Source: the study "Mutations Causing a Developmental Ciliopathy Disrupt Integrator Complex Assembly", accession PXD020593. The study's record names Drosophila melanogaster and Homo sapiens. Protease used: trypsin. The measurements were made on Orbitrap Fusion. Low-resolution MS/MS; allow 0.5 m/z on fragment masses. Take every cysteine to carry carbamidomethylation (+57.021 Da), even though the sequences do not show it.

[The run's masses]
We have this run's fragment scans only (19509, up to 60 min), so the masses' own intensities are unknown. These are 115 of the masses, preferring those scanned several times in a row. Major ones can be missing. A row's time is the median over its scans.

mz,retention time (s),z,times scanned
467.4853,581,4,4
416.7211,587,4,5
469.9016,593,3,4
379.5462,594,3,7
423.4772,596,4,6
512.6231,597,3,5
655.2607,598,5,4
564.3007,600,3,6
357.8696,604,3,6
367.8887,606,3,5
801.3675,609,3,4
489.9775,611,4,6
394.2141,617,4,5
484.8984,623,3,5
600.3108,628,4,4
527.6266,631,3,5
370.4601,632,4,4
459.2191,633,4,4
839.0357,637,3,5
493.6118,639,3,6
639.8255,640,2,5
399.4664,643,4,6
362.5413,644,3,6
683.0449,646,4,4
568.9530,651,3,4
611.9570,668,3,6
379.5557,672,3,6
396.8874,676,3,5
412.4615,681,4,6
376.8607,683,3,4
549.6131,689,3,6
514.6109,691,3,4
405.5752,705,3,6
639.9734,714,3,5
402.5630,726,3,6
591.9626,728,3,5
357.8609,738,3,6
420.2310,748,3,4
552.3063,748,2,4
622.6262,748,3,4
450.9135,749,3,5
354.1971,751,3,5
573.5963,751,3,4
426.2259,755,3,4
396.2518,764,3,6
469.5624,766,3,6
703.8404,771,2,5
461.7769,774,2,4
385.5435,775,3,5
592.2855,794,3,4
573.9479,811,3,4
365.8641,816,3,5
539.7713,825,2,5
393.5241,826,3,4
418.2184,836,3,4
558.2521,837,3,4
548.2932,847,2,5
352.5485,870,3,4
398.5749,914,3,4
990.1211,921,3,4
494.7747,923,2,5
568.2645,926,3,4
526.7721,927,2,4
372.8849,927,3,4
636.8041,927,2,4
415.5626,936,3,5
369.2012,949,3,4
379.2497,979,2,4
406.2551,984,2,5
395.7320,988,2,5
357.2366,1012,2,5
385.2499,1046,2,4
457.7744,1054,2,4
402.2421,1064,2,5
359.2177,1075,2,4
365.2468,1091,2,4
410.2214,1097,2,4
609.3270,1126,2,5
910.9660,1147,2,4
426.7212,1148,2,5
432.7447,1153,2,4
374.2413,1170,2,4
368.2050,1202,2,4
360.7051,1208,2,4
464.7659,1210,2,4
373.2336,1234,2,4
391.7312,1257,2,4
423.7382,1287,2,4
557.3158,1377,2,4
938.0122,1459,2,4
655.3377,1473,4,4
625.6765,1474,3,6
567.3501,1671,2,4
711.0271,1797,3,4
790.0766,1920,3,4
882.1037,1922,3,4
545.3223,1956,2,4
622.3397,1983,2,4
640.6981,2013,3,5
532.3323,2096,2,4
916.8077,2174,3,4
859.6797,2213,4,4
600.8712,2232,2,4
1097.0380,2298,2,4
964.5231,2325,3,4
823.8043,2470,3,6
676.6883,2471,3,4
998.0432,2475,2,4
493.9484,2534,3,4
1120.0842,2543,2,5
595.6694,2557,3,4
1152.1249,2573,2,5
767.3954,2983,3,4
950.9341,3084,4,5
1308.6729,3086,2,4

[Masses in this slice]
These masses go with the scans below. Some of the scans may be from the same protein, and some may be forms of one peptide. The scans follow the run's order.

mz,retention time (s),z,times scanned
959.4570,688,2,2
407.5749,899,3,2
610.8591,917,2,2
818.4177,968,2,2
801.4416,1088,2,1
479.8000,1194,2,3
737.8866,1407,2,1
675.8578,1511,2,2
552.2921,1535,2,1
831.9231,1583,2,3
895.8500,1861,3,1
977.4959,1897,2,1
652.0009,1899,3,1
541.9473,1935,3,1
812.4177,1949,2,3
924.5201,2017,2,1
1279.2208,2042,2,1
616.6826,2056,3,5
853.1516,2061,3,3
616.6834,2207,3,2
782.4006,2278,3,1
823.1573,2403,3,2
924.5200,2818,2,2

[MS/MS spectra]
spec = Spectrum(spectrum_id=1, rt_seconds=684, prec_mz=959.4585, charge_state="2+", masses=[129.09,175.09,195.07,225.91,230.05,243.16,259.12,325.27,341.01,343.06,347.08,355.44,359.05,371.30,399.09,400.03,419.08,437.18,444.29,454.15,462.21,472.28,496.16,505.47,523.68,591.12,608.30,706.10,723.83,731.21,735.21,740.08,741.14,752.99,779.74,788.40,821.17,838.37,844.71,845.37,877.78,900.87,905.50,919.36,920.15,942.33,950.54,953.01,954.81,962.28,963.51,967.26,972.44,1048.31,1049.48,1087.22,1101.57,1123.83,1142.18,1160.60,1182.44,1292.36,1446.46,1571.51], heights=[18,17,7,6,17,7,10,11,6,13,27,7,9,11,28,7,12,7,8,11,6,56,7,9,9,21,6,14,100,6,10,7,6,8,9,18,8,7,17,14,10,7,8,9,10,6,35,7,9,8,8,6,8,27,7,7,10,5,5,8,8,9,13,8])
Candidates:
* TKLEPGEDKVDDEDATR | 99%
Source protein: Integrator complex subunit 5 (omd, Q9VFS6, Drosophila melanogaster)
Fragment assignments:
- 175.09: y1
- 347.08: y3
- 462.21: y4
- 591.12: y5
- 706.10: y6
- 821.17: y7
- 920.15: y8
- 1048.31: y9
- 1292.36: y11
- 1446.46: y13
- 723.83: y13^2
- 788.40: y14^2
- 844.71: y15^2
- 230.05: b2
- 343.06: b3
- 472.28: b4
- 1571.51: b14
- 454.15: b4-H2O
- 608.30: b6-H2O
- 950.54: precursor-H2O^2
- 1049.48: y9+i

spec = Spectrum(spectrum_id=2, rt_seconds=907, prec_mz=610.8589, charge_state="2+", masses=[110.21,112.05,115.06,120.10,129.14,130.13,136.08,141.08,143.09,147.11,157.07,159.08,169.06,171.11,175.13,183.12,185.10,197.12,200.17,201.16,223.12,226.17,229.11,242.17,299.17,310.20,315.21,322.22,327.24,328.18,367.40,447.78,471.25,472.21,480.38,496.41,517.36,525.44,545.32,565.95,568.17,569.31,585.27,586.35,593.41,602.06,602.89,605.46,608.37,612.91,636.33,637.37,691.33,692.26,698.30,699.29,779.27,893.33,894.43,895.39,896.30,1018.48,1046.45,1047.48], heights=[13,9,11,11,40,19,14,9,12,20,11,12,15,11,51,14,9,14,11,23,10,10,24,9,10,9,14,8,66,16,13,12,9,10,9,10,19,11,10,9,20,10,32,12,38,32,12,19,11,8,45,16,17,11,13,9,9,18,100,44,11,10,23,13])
Candidates:
* GLRPVLPPSER | 99%
Source protein: Integrator complex subunit 5 (omd, Q9VFS6, Drosophila melanogaster)
Fragment assignments:
- 175.13: y1
- 585.27: y5
- 698.30: y6
- 894.43: y8
- 447.78: y8^2
- 171.11: b2
- 327.24: b3
- 636.33: b6
- 157.07: y1-H2O
- 310.20: b3-NH3
- 143.09: a2
- 299.17: a3
- 608.37: a6
- 602.06: precursor-H2O^2
- 586.35: y5+i
- 637.37: b6+i
- 895.39: y8+i

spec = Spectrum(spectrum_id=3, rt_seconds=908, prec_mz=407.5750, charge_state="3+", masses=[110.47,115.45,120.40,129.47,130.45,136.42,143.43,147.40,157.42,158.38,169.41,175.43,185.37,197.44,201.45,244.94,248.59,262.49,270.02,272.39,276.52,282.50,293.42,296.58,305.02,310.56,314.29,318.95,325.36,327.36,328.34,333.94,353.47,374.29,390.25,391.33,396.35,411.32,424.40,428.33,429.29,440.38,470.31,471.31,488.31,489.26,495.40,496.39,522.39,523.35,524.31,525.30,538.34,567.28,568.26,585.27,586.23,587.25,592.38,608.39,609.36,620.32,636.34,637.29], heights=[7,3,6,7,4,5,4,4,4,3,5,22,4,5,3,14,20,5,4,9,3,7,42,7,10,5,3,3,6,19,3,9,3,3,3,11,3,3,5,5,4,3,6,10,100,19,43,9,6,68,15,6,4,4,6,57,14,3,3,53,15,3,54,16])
Same neutral mass as scan 2, in a different charge state and at about the same time. Recurring here: that scan's b3, b6 and y5.
Candidates:
* GLRPVLPPSER | 99%
Source protein: Integrator complex subunit 5 (omd, Q9VFS6, Drosophila melanogaster)
Fragment assignments:
- 391.33: y3
- 488.31: y4
- 244.94: y4^2
- 585.27: y5
- 293.42: y5^2
- 327.36: b3
- 424.40: b4
- 523.35: b5
- 636.34: b6
- 471.31: y4-NH3
- 489.26: y4+i
- 524.31: b5+i
- 586.23: y5+i
- 637.29: b6+i

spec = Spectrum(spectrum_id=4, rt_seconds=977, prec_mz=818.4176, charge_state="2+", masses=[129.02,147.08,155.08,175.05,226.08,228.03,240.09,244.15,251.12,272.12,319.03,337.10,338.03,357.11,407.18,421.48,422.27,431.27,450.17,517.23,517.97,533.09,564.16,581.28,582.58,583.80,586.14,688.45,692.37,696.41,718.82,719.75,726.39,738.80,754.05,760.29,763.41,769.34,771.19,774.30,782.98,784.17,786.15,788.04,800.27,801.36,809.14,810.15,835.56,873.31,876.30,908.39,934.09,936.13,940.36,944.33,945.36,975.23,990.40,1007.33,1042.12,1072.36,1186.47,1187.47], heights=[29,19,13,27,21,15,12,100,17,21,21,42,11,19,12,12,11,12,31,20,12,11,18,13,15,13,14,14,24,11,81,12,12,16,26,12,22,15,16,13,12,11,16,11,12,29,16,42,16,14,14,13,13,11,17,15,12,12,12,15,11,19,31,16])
Candidates:
* AQHLNQALNECLPK | 99%
Source protein: Integrator complex subunit 5 (omd, Q9VFS6, Drosophila melanogaster)
Fragment assignments:
- 147.08: y1
- 244.15: y2
- 357.11: y3
- 517.23: y4
- 760.29: y6
- 873.31: y7
- 944.33: y8
- 1072.36: y9
- 1186.47: y10
- 718.82: y12^2
- 782.98: y13^2
- 337.10: b3
- 450.17: b4
- 564.16: b5
- 692.37: b6
- 763.41: b7
- 876.30: b8
- 990.40: b9
- 129.02: y1-H2O
- 226.08: y2-H2O
- 319.03: b3-H2O
- 1187.47: y10+i

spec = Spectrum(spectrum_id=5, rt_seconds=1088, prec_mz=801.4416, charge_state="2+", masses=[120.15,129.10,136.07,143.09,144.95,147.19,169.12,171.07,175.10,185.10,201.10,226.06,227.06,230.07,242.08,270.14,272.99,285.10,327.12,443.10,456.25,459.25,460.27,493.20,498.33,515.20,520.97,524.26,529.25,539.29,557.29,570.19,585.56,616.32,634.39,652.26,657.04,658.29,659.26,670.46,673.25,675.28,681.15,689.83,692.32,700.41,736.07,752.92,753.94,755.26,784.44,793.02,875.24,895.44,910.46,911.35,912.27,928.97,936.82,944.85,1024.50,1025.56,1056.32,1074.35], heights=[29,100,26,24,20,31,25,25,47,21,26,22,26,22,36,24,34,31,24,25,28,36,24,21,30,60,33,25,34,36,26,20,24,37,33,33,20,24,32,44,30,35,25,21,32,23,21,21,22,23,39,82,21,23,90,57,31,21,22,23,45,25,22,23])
Candidates:
* KSYAQNPNGIGALIR | 90%
Source protein: Integrator complex subunit 5 (omd, Q9VFS6, Drosophila melanogaster)
Fragment assignments:
- 175.10: y1
- 529.25: y5
- 910.46: y9
- 1024.50: y10
- 692.32: b6
- 270.14: y2-H2O
- 675.28: b6-NH3
- 136.07: imm. Y
- 911.35: y9+i
- 1025.56: y10+i

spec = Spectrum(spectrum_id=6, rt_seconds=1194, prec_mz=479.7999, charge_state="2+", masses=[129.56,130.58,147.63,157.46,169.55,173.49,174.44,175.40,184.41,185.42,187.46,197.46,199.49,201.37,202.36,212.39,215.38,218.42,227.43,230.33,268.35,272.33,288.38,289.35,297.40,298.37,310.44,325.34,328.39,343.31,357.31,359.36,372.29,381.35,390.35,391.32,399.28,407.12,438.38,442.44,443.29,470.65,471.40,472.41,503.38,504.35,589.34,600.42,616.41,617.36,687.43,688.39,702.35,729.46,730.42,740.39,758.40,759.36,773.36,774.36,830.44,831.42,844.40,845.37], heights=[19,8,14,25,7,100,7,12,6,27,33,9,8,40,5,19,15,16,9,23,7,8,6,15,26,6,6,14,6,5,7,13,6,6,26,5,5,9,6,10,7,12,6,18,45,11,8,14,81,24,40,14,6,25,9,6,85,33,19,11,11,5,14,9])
Candidates:
* GATLLLTAAK | 99%
Source protein: Integrator complex subunit 5 (omd, Q9VFS6, Drosophila melanogaster)
Fragment assignments:
- 218.42: y2
- 289.35: y3
- 390.35: y4
- 503.38: y5
- 616.41: y6
- 729.46: y7
- 830.44: y8
- 230.33: b3
- 343.31: b4
- 272.33: y3-NH3
- 372.29: y4-H2O
- 325.34: b4-H2O
- 438.38: b5-H2O
- 391.32: y4+i
- 504.35: y5+i
- 617.36: y6+i
- 730.42: y7+i
- 831.42: y8+i

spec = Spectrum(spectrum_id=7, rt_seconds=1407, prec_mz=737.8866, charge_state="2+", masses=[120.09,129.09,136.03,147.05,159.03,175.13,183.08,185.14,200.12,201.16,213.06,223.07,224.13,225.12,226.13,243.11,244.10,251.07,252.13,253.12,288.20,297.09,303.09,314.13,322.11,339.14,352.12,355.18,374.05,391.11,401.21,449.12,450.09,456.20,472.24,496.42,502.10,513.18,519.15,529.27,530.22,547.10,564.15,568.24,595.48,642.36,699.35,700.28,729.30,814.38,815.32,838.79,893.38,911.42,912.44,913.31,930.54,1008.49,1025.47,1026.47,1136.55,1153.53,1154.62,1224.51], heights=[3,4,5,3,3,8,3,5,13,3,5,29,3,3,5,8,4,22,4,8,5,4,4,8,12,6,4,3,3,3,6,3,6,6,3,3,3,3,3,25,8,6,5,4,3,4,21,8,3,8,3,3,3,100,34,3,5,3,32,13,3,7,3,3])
Candidates:
* SYAQNPN(+0.98)GIGALIR | 98%
Source protein: Integrator complex subunit 5 (omd, Q9VFS6, Drosophila melanogaster)
Fragment assignments:
- 175.13: y1
- 288.20: y2
- 401.21: y3
- 472.24: y4
- 529.27: y5
- 642.36: y6
- 699.35: y7
- 814.38: y8
- 911.42: y9
- 456.20: y9^2
- 1025.47: y10
- 513.18: y10^2
- 1153.53: y11
- 1224.51: y12
- 251.07: b2
- 322.11: b3
- 450.09: b4
- 564.15: b5
- 1008.49: y10-NH3
- 1136.55: y11-NH3
- 547.10: b5-NH3
- 223.07: a2
- 136.03: imm. Y
- 530.22: y5+i
- 700.28: y7+i
- 912.44: y9+i
- 1026.47: y10+i
- 1154.62: y11+i

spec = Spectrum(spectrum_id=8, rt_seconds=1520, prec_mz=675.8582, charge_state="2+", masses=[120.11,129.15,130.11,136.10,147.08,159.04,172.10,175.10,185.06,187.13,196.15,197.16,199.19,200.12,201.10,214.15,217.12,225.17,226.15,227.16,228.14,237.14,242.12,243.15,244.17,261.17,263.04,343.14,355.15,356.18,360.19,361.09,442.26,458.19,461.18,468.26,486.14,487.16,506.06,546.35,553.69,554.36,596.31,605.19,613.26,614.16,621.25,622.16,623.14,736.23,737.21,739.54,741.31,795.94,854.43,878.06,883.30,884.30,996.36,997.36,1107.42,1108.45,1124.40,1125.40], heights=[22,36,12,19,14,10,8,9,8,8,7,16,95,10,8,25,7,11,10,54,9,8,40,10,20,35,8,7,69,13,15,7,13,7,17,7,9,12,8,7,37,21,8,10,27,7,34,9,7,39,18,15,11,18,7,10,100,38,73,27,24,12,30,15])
Candidates:
* ILQIFDCTVNK | 99%
Source protein: Integrator complex subunit 5 (omd, Q9VFS6, Drosophila melanogaster)
Fragment assignments:
- 147.08: y1
- 261.17: y2
- 360.19: y3
- 461.18: y4
- 621.25: y5
- 736.23: y6
- 883.30: y7
- 442.26: y7^2
- 996.36: y8
- 1124.40: y9
- 227.16: b2
- 355.15: b3
- 468.26: b4
- 343.14: y3-NH3
- 1107.42: y9-NH3
- 553.69: y9-H2O^2
- 199.19: a2
- 120.11: imm. F
- 356.18: b3+i
- 622.16: y5+i
- 737.21: y6+i
- 884.30: y7+i
- 997.36: y8+i
- 1108.45: y9-NH3+i
- 1125.40: y9+i

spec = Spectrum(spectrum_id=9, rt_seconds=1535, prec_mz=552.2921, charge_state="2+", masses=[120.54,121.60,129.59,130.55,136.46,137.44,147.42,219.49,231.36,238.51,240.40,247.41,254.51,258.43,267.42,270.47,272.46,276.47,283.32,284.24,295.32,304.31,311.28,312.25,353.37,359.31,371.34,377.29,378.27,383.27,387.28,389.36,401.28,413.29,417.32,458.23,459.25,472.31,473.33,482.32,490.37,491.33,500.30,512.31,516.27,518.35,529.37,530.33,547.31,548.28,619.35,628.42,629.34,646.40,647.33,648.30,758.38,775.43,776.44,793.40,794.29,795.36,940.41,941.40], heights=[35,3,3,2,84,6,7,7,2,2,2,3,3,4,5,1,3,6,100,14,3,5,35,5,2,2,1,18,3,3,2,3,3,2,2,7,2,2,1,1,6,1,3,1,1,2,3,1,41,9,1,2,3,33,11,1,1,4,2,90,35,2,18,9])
Candidates:
* YFFVGLTEK | 99%
Source protein: Integrator complex subunit 5 (omd, Q9VFS6, Drosophila melanogaster)
Fragment assignments:
- 377.29: y3
- 490.37: y4
- 547.31: y5
- 646.40: y6
- 793.40: y7
- 940.41: y8
- 311.28: b2
- 458.23: b3
- 628.42: y6-H2O
- 629.34: y6-NH3
- 775.43: y7-H2O
- 283.32: a2
- 378.27: y3+i
- 459.25: b3+i
- 491.33: y4+i
- 548.28: y5+i
- 647.33: y6+i
- 794.29: y7+i
- 941.40: y8+i

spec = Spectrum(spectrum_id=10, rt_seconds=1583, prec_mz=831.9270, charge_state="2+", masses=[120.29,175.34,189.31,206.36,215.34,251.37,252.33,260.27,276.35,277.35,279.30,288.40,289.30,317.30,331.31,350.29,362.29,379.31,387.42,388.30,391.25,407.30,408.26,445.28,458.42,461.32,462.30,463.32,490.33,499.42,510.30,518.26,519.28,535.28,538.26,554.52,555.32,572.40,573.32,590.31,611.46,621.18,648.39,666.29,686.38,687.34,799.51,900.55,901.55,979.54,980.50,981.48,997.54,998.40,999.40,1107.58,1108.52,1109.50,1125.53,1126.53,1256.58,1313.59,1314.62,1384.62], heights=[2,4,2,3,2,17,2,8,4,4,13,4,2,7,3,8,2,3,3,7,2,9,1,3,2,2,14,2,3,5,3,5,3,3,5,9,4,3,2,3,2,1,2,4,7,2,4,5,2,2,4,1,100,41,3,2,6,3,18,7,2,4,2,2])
Candidates:
* MFAGMQPTLNNAVLR | 99%
Source protein: Integrator complex subunit 5 (omd, Q9VFS6, Drosophila melanogaster)
Fragment assignments:
- 175.34: y1
- 288.40: y2
- 387.42: y3
- 458.42: y4
- 572.40: y5
- 686.38: y6
- 799.51: y7
- 900.55: y8
- 997.54: y9
- 499.42: y9^2
- 1125.53: y10
- 1256.58: y11
- 279.30: b2
- 350.29: b3
- 407.30: b4
- 538.26: b5
- 666.29: b6
- 979.54: y9-H2O
- 980.50: y9-NH3
- 1108.52: y10-NH3
- 251.37: a2
- 379.31: a4
- 510.30: a5
- 554.52: y5-H2O or y10-H2O^2
- 408.26: b4+i
- 687.34: y6+i
- 901.55: y8+i
- 981.48: y9-NH3+i
- 998.40: y9+i
- 1109.50: y10-NH3+i
- 1126.53: y10+i

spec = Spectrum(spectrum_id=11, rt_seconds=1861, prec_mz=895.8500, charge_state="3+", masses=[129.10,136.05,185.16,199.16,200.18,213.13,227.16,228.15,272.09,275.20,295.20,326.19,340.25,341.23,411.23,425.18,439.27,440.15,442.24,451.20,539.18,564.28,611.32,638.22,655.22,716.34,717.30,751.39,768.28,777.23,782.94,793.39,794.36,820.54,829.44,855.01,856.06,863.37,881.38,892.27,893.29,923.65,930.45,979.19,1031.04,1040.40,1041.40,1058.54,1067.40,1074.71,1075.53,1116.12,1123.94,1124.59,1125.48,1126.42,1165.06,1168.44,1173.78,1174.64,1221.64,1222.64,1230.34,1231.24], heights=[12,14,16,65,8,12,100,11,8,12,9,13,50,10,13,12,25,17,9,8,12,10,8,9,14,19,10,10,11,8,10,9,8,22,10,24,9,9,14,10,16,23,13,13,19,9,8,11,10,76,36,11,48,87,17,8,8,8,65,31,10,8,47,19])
Candidates:
* LLLVVSSQHPNIYYQTISQLLKK | 99%
Source protein: Integrator complex subunit 5 (omd, Q9VFS6, Drosophila melanogaster)
Fragment assignments:
- 275.20: y2
- 716.34: y6
- 829.44: y7
- 930.45: y8
- 1058.54: y9
- 1221.64: y10
- 855.01: y14^2
- 923.65: y15^2
- 1031.04: y17^2
- 1124.59: y19^2
- 1173.78: y20^2
- 782.94: y20^3
- 1230.34: y21^2
- 820.54: y21^3
- 227.16: b2
- 340.25: b3
- 439.27: b4
- 129.10: y1-H2O
- 199.16: a2
- 611.32: y5-H2O or y10^2
- 1074.71: y18^2 or b10
- 136.05: imm. Y
- 717.30: y6+i
- 1222.64: y10+i

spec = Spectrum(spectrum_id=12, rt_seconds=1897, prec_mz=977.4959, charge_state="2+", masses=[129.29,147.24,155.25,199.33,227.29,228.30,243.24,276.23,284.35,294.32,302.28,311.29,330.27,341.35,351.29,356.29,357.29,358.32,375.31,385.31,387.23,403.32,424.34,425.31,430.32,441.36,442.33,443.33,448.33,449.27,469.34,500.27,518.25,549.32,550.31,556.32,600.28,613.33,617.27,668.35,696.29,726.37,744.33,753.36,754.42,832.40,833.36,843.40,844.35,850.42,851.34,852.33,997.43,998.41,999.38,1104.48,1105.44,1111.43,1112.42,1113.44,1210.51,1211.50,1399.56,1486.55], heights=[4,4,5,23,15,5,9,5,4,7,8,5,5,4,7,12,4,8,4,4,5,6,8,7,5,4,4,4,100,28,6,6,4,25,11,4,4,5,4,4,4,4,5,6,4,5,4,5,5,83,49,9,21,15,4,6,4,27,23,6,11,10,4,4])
Candidates:
* LLGGQSGMVNFPGFTPGFK | 99%
Source protein: Integrator complex subunit 5 (omd, Q9VFS6, Drosophila melanogaster)
Fragment assignments:
- 147.24: y1
- 294.32: y2
- 351.29: y3
- 448.33: y4
- 549.32: y5
- 696.29: y6
- 753.36: y7
- 850.42: y8
- 997.43: y9
- 1111.43: y10
- 1210.51: y11
- 227.29: b2
- 284.35: b3
- 341.35: b4
- 469.34: b5
- 556.32: b6
- 613.33: b7
- 744.33: b8
- 843.40: b9
- 1104.48: b11
- 276.23: y2-H2O
- 430.32: y4-H2O
- 832.40: y8-H2O
- 726.37: b8-H2O
- 199.33: a2
- 441.36: a5
- 449.27: y4+i
- 550.31: y5+i
- 754.42: y7+i
- 851.34: y8+i
- 998.41: y9+i
- 1105.44: b11+i
- 1112.42: y10+i
- 1211.50: y11+i

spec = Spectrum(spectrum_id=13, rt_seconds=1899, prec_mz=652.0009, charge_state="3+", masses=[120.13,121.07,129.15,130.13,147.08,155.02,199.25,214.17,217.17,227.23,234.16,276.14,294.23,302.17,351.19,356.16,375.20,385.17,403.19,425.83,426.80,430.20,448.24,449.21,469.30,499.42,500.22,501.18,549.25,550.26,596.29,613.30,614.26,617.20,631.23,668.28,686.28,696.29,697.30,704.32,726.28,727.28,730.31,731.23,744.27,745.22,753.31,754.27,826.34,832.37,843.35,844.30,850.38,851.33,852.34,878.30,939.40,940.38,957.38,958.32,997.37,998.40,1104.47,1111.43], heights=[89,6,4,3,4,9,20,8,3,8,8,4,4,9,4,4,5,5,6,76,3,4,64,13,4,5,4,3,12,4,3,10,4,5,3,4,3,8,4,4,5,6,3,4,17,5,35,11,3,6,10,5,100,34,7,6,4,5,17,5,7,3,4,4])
Same neutral mass as scan 12, at another charge and at about the same time. Recurring here: scan 12's y3, y4, y5, y6, y7, y8, y9 and y10.
Candidates:
* LLGGQSGMVNFPGFTPGFK | 99%
Source protein: Integrator complex subunit 5 (omd, Q9VFS6, Drosophila melanogaster)
Fragment assignments:
- 147.08: y1
- 294.23: y2
- 351.19: y3
- 448.24: y4
- 549.25: y5
- 696.29: y6
- 753.31: y7
- 850.38: y8
- 425.83: y8^2
- 997.37: y9
- 499.42: y9^2
- 1111.43: y10
- 227.23: b2
- 469.30: b5
- 613.30: b7
- 744.27: b8
- 843.35: b9
- 957.38: b10
- 1104.47: b11
- 276.14: y2-H2O
- 430.20: y4-H2O
- 832.37: y8-H2O
- 726.28: b8-H2O
- 727.28: b8-NH3
- 939.40: b10-H2O
- 940.38: b10-NH3
- 199.25: a2
- 120.13: imm. F
- 449.21: y4+i
- 550.26: y5+i
- 614.26: b7+i
- 697.30: y6+i
- 745.22: b8+i
- 754.27: y7+i
- 844.30: b9+i
- 851.33: y8+i
- 958.32: b10+i
- 998.40: y9+i

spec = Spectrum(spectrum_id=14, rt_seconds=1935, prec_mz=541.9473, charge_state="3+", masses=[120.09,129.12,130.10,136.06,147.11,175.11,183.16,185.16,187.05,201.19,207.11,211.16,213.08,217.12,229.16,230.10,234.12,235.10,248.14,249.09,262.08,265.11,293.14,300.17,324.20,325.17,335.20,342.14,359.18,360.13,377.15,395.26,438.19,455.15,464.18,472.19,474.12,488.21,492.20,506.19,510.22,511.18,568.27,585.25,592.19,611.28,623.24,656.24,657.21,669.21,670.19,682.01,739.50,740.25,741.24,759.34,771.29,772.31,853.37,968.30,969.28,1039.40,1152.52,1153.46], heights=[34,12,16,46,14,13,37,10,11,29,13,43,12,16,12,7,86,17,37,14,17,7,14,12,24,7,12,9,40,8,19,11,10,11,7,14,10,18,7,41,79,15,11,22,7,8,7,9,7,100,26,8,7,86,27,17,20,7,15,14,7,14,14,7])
Candidates:
* NFPLLADLAYEETK | 99%
Source protein: Integrator complex subunit 5 (omd, Q9VFS6, Drosophila melanogaster)
Fragment assignments:
- 147.11: y1
- 248.14: y2
- 377.15: y3
- 506.19: y4
- 669.21: y5
- 335.20: y5^2
- 740.25: y6
- 853.37: y7
- 968.30: y8
- 1039.40: y9
- 1152.52: y10
- 682.01: y12^2
- 262.08: b2
- 359.18: b3
- 472.19: b4
- 585.25: b5
- 293.14: b5^2
- 656.24: b6
- 771.29: b7
- 739.50: b13^2
- 129.12: y1-H2O
- 130.10: y1-NH3
- 488.21: y4-H2O
- 342.14: b3-NH3
- 455.15: b4-NH3
- 234.12: a2
- 120.09: imm. F
- 136.06: imm. Y
- 670.19: y5+i
- 741.24: y6+i
- 772.31: b7+i
- 969.28: y8+i
- 1153.46: y10+i

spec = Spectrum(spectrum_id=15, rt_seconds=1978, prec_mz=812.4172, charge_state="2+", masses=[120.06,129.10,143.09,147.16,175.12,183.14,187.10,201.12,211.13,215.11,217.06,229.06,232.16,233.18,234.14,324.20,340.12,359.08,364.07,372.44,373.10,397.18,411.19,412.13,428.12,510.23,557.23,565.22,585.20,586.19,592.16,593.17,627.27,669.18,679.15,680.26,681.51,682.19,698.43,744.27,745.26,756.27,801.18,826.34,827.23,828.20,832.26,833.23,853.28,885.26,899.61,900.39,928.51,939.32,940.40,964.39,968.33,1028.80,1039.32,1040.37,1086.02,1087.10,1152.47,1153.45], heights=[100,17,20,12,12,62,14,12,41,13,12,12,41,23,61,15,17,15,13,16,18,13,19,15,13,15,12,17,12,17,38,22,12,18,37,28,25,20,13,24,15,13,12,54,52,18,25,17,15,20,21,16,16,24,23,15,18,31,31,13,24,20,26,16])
Same neutral mass as scan 14, in a different charge state. Shared peaks include scan 14's b3, b5, y1, y5, y7, y8, y9 and y10.
Candidates:
* NFPLLADLAYEETK | 99%
Source protein: Integrator complex subunit 5 (omd, Q9VFS6, Drosophila melanogaster)
Fragment assignments:
- 147.16: y1
- 669.18: y5
- 853.28: y7
- 968.33: y8
- 1039.32: y9
- 1152.47: y10
- 359.08: b3
- 585.20: b5
- 129.10: y1-H2O
- 234.14: a2
- 557.23: a5
- 120.06: imm. F
- 1040.37: y9+i
- 1153.45: y10+i

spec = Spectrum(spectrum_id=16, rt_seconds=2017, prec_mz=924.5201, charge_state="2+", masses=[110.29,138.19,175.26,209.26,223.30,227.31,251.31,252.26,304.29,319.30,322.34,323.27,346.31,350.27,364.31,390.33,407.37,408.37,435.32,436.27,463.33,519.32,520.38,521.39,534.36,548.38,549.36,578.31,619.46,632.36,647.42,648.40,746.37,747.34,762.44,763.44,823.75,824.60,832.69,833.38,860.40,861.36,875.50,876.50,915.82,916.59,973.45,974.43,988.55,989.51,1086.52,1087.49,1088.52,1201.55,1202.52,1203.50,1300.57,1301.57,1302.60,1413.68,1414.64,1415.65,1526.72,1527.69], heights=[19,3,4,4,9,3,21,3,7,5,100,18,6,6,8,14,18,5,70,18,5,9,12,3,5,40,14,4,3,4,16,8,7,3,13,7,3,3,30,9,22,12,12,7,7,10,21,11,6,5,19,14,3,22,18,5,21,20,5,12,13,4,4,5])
Candidates:
* LAHLIVDLLNNIEAGSR | 99%
Source protein: Integrator complex subunit 5 (omd, Q9VFS6, Drosophila melanogaster)
Fragment assignments:
- 175.26: y1
- 319.30: y3
- 390.33: y4
- 519.32: y5
- 632.36: y6
- 746.37: y7
- 860.40: y8
- 973.45: y9
- 1086.52: y10
- 1201.55: y11
- 1300.57: y12
- 1413.68: y13
- 1526.72: y14
- 832.69: y15^2
- 322.34: b3
- 435.32: b4
- 548.38: b5
- 647.42: b6
- 762.44: b7
- 875.50: b8
- 988.55: b9
- 304.29: b3-H2O
- 407.37: a4
- 520.38: a5
- 619.46: a6
- 436.27: b4+i
- 549.36: b5+i
- 648.40: b6+i
- 747.34: y7+i
- 763.44: b7+i
- 861.36: y8+i
- 876.50: b8+i
- 974.43: y9+i
- 989.51: b9+i
- 1087.49: y10+i
- 1202.52: y11+i
- 1301.57: y12+i
- 1414.64: y13+i
- 1527.69: y14+i

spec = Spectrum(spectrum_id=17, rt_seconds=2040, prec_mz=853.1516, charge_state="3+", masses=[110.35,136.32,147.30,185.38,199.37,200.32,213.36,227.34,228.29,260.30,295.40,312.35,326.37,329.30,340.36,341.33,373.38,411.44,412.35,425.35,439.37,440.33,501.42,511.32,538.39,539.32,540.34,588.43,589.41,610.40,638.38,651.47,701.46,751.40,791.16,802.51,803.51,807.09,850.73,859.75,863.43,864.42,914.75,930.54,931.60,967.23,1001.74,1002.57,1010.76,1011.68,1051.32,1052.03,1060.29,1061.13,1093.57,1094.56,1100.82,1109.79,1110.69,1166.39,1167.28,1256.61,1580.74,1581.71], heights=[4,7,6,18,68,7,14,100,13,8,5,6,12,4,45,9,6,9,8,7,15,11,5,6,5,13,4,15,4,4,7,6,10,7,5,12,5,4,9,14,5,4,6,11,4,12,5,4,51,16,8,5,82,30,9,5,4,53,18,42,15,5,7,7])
Relative to scan 11, this peptide measures about 128.10 Da lighter. Shared peaks include scan 11's b2, b3 and b4. Moved by the same mass: that scan's y6 to 588.43 (y5 here), y7 to 701.46 (y6 here), y8 to 802.51 (y7 here), y9 to 930.54 (y8 here), y10 to 1093.57 (y9 here).
Candidates:
* LLLVVSSQHPNIYYQTISQLLK | 99%
Source protein: Integrator complex subunit 5 (omd, Q9VFS6, Drosophila melanogaster)
Fragment assignments:
- 260.30: y2
- 373.38: y3
- 501.42: y4
- 588.43: y5
- 701.46: y6
- 802.51: y7
- 930.54: y8
- 1093.57: y9
- 1256.61: y10
- 791.16: y13^2
- 859.75: y14^2
- 967.23: y16^2
- 1010.76: y17^2
- 1060.29: y18^2
- 1109.79: y19^2
- 1166.39: y20^2
- 227.34: b2
- 340.36: b3
- 439.37: b4
- 538.39: b5
- 651.47: b12^2
- 850.73: y14-H2O^2
- 1001.74: y17-H2O^2
- 1100.82: y19-H2O^2
- 199.37: a2
- 312.35: a3
- 411.44: a4
- 589.41: y5+i
- 803.51: y7+i
- 931.60: y8+i
- 1094.56: y9+i

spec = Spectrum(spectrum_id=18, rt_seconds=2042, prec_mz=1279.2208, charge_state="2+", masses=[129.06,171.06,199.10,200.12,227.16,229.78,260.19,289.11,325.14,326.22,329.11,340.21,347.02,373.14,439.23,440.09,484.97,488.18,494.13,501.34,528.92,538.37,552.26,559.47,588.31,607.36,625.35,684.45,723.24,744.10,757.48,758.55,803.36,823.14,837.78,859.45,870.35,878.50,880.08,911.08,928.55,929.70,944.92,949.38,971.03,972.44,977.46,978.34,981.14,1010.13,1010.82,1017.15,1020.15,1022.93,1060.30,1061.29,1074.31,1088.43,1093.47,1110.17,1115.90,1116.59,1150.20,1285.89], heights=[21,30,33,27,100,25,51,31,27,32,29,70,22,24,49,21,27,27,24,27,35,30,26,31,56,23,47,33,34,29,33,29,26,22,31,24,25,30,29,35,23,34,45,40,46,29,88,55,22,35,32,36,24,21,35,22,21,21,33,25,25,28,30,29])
The same neutral mass as scan 17, in a different charge state and at about the same time. Recurring here: scan 17's b5, y2, y3, y4, y5, y9, y14^2 and y18^2.
Candidates:
* LLLVVSSQHPNIYYQTISQLLK | 99%
Source protein: Integrator complex subunit 5 (omd, Q9VFS6, Drosophila melanogaster)
Fragment assignments:
- 260.19: y2
- 373.14: y3
- 501.34: y4
- 588.31: y5
- 1093.47: y9
- 859.45: y14^2
- 1060.30: y18^2
- 227.16: b2
- 340.21: b3
- 439.23: b4
- 538.37: b5
- 625.35: b6
- 977.46: b9
- 878.50: b15^2
- 129.06: y1-H2O
- 607.36: b6-H2O
- 199.10: a2
- 978.34: b9+i

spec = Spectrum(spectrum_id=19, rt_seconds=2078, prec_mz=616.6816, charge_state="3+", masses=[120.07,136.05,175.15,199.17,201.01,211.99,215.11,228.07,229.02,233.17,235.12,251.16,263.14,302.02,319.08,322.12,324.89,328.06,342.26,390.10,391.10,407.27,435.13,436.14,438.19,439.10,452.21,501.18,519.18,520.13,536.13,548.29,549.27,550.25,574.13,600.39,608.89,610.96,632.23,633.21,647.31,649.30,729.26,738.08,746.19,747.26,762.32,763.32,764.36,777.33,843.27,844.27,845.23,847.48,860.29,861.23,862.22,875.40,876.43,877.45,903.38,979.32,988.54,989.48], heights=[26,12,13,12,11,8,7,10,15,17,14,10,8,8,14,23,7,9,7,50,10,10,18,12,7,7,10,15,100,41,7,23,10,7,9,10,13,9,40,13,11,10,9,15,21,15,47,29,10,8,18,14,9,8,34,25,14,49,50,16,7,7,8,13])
The same neutral mass as scan 16, at another charge. Shared peaks include scan 16's b9, y1, y3, y4, y5, y6, y7 and y8.
Candidates:
* LAHLIVDLLNNIEAGSR | 99%
Source protein: Integrator complex subunit 5 (omd, Q9VFS6, Drosophila melanogaster)
Fragment assignments:
- 175.15: y1
- 319.08: y3
- 390.10: y4
- 519.18: y5
- 632.23: y6
- 746.19: y7
- 860.29: y8
- 322.12: b3
- 435.13: b4
- 548.29: b5
- 647.31: b6
- 762.32: b7
- 875.40: b8
- 438.19: b8^2
- 988.54: b9
- 608.89: b11^2
- 302.02: y3-NH3
- 501.18: y5-H2O
- 729.26: y7-NH3
- 843.27: y8-NH3
- 391.10: y4+i
- 520.13: y5+i
- 549.27: b5+i
- 633.21: y6+i
- 763.32: b7+i

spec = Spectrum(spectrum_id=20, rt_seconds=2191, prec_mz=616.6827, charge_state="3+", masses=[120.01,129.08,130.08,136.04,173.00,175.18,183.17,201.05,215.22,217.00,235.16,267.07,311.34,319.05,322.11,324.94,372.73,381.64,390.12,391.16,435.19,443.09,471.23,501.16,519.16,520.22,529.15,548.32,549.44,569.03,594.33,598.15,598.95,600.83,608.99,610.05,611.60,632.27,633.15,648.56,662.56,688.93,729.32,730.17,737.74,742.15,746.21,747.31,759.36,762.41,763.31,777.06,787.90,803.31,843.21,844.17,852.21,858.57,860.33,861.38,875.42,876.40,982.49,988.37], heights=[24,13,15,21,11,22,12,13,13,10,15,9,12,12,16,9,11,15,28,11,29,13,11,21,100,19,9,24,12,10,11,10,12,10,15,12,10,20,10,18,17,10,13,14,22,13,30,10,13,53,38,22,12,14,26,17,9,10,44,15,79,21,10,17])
Same neutral mass as scan 16, in a different charge state, but 3 min later. The peaks in common include scan 16's b8, y1, y3, y4, y5, y6, y7 and y8.
Candidates:
* LAHLIVDLLNNIEAGSR | 99%
Source protein: Integrator complex subunit 5 (omd, Q9VFS6, Drosophila melanogaster)
Fragment assignments:
- 175.18: y1
- 319.05: y3
- 390.12: y4
- 519.16: y5
- 632.27: y6
- 746.21: y7
- 860.33: y8
- 322.11: b3
- 435.19: b4
- 548.32: b5
- 762.41: b7
- 381.64: b7^2
- 875.42: b8
- 608.99: b11^2
- 501.16: y5-H2O
- 729.32: y7-NH3
- 391.16: y4+i
- 520.22: y5+i
- 633.15: y6+i
- 747.31: y7+i
- 861.38: y8+i
- 876.40: b8+i

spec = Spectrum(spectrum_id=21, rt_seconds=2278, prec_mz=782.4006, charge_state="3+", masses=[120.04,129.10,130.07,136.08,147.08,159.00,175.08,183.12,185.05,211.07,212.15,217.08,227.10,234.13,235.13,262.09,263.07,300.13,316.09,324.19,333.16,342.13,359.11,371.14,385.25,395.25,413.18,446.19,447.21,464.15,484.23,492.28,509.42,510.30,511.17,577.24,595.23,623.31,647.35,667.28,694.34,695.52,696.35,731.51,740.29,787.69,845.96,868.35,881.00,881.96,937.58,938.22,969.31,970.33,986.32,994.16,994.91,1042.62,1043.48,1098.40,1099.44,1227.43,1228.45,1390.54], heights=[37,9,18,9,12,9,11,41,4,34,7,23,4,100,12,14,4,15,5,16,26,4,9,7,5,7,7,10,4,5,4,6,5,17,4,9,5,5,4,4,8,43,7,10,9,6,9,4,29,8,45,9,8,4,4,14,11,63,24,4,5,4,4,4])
Relative to scan 14, the neutral mass is about 721.36 Da heavier. Shared peaks include that scan's b2, b3 and y1. Moved by the same mass, divided by the ion's charge: that scan's y3 to 1098.40 (y8 here), y4 to 1227.43 (y9 here), y5 to 1390.54 (y10 here), y12^2 to 1042.62 (y17^2 here).
Candidates:
* NFPLLADLAYEETKYMLWK | 99%
Source protein: Integrator complex subunit 5 (omd, Q9VFS6, Drosophila melanogaster)
Fragment assignments:
- 147.08: y1
- 333.16: y2
- 446.19: y3
- 577.24: y4
- 740.29: y5
- 868.35: y6
- 1098.40: y8
- 1227.43: y9
- 1390.54: y10
- 731.51: y11^2
- 881.00: y14^2
- 937.58: y15^2
- 994.16: y16^2
- 1042.62: y17^2
- 262.09: b2
- 359.11: b3
- 129.10: y1-H2O
- 130.07: y1-NH3
- 316.09: y2-NH3
- 342.13: b3-NH3
- 234.13: a2
- 695.52: y17^3 or y10^2
- 120.04: imm. F
- 136.08: imm. Y
- 159.00: imm. W
- 1228.45: y9+i

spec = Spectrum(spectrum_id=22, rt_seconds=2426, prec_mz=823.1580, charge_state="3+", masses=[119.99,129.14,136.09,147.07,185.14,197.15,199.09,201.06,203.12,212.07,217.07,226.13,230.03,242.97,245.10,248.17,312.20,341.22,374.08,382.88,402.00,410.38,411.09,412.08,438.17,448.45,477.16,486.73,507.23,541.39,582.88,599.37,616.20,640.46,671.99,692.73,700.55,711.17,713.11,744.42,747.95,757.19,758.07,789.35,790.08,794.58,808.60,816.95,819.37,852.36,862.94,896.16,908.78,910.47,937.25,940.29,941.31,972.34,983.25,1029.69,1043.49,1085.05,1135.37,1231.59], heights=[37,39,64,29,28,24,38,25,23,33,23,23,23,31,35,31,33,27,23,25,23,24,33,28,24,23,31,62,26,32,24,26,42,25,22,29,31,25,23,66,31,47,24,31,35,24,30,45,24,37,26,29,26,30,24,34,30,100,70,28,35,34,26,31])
Candidates:
* TPLVLKLATLSVKYFFVGLTEK | 98%
Source protein: Integrator complex subunit 5 (omd, Q9VFS6, Drosophila melanogaster)
Fragment assignments:
- 147.07: y1
- 940.29: y8
- 1231.59: y10
- 852.36: y15^2
- 908.78: y16^2
- 972.34: y17^2
- 1135.37: y20^2
- 199.09: b2
- 312.20: b3
- 411.09: b4
- 819.37: b8-NH3
- 119.99: imm. F
- 136.09: imm. Y

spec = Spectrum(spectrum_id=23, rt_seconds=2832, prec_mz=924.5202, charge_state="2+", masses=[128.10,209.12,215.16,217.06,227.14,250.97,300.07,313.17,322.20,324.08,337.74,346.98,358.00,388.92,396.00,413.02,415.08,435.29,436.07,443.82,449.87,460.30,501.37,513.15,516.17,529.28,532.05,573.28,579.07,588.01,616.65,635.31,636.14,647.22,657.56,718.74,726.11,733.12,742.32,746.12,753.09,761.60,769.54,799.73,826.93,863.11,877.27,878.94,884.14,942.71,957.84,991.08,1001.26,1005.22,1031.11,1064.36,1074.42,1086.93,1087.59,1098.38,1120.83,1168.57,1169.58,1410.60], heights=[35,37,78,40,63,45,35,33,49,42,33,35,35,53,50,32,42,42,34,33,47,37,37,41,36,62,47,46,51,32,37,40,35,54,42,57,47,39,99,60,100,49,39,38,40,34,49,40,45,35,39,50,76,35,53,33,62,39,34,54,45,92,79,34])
Same precursor as scan 16, but 14 min later. The peaks in common include scan 16's b3, b4, b6 and y7.
Candidates:
* LAHLIVDLLNNIEAGSR | 90%
Source protein: Integrator complex subunit 5 (omd, Q9VFS6, Drosophila melanogaster)
Fragment assignments:
- 746.12: y7
- 322.20: b3
- 435.29: b4
- 647.22: b6

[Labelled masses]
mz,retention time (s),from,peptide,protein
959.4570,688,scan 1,TKLEPGEDKVDDEDATR,omd
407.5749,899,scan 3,GLRPVLPPSER,omd
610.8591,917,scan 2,GLRPVLPPSER,omd
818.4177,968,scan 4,AQHLNQALNECLPK,omd
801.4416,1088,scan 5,KSYAQNPNGIGALIR,omd
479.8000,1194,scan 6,GATLLLTAAK,omd
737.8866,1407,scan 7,SYAQNPN(+0.98)GIGALIR,omd
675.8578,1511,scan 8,ILQIFDCTVNK,omd
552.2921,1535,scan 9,YFFVGLTEK,omd
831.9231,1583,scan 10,MFAGMQPTLNNAVLR,omd
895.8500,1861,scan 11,LLLVVSSQHPNIYYQTISQLLKK,omd
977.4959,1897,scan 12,LLGGQSGMVNFPGFTPGFK,omd
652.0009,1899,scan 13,LLGGQSGMVNFPGFTPGFK,omd
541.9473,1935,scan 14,NFPLLADLAYEETK,omd
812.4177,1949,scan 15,NFPLLADLAYEETK,omd
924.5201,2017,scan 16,LAHLIVDLLNNIEAGSR,omd
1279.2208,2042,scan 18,LLLVVSSQHPNIYYQTISQLLK,omd
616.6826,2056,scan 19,LAHLIVDLLNNIEAGSR,omd
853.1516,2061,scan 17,LLLVVSSQHPNIYYQTISQLLK,omd
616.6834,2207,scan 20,LAHLIVDLLNNIEAGSR,omd
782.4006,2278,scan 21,NFPLLADLAYEETKYMLWK,omd
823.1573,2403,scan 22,TPLVLKLATLSVKYFFVGLTEK,omd
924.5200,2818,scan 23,LAHLIVDLLNNIEAGSR,omd

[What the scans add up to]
- Scans 1, 2, 3, 4, 5, 6, 7, 8, 9, 10, 11, 12, 13, 14, 15, 16, 17, 18, 19, 20, 21, 22 and 23: 16 peptides of Integrator complex subunit 5 (omd, Q9VFS6, Drosophila melanogaster). These scans cover residues 315-329, 334-343, 371-389, 405-460, 511-535, 576-592, 595-611, 617-638 and 729-739 of its 994 residues.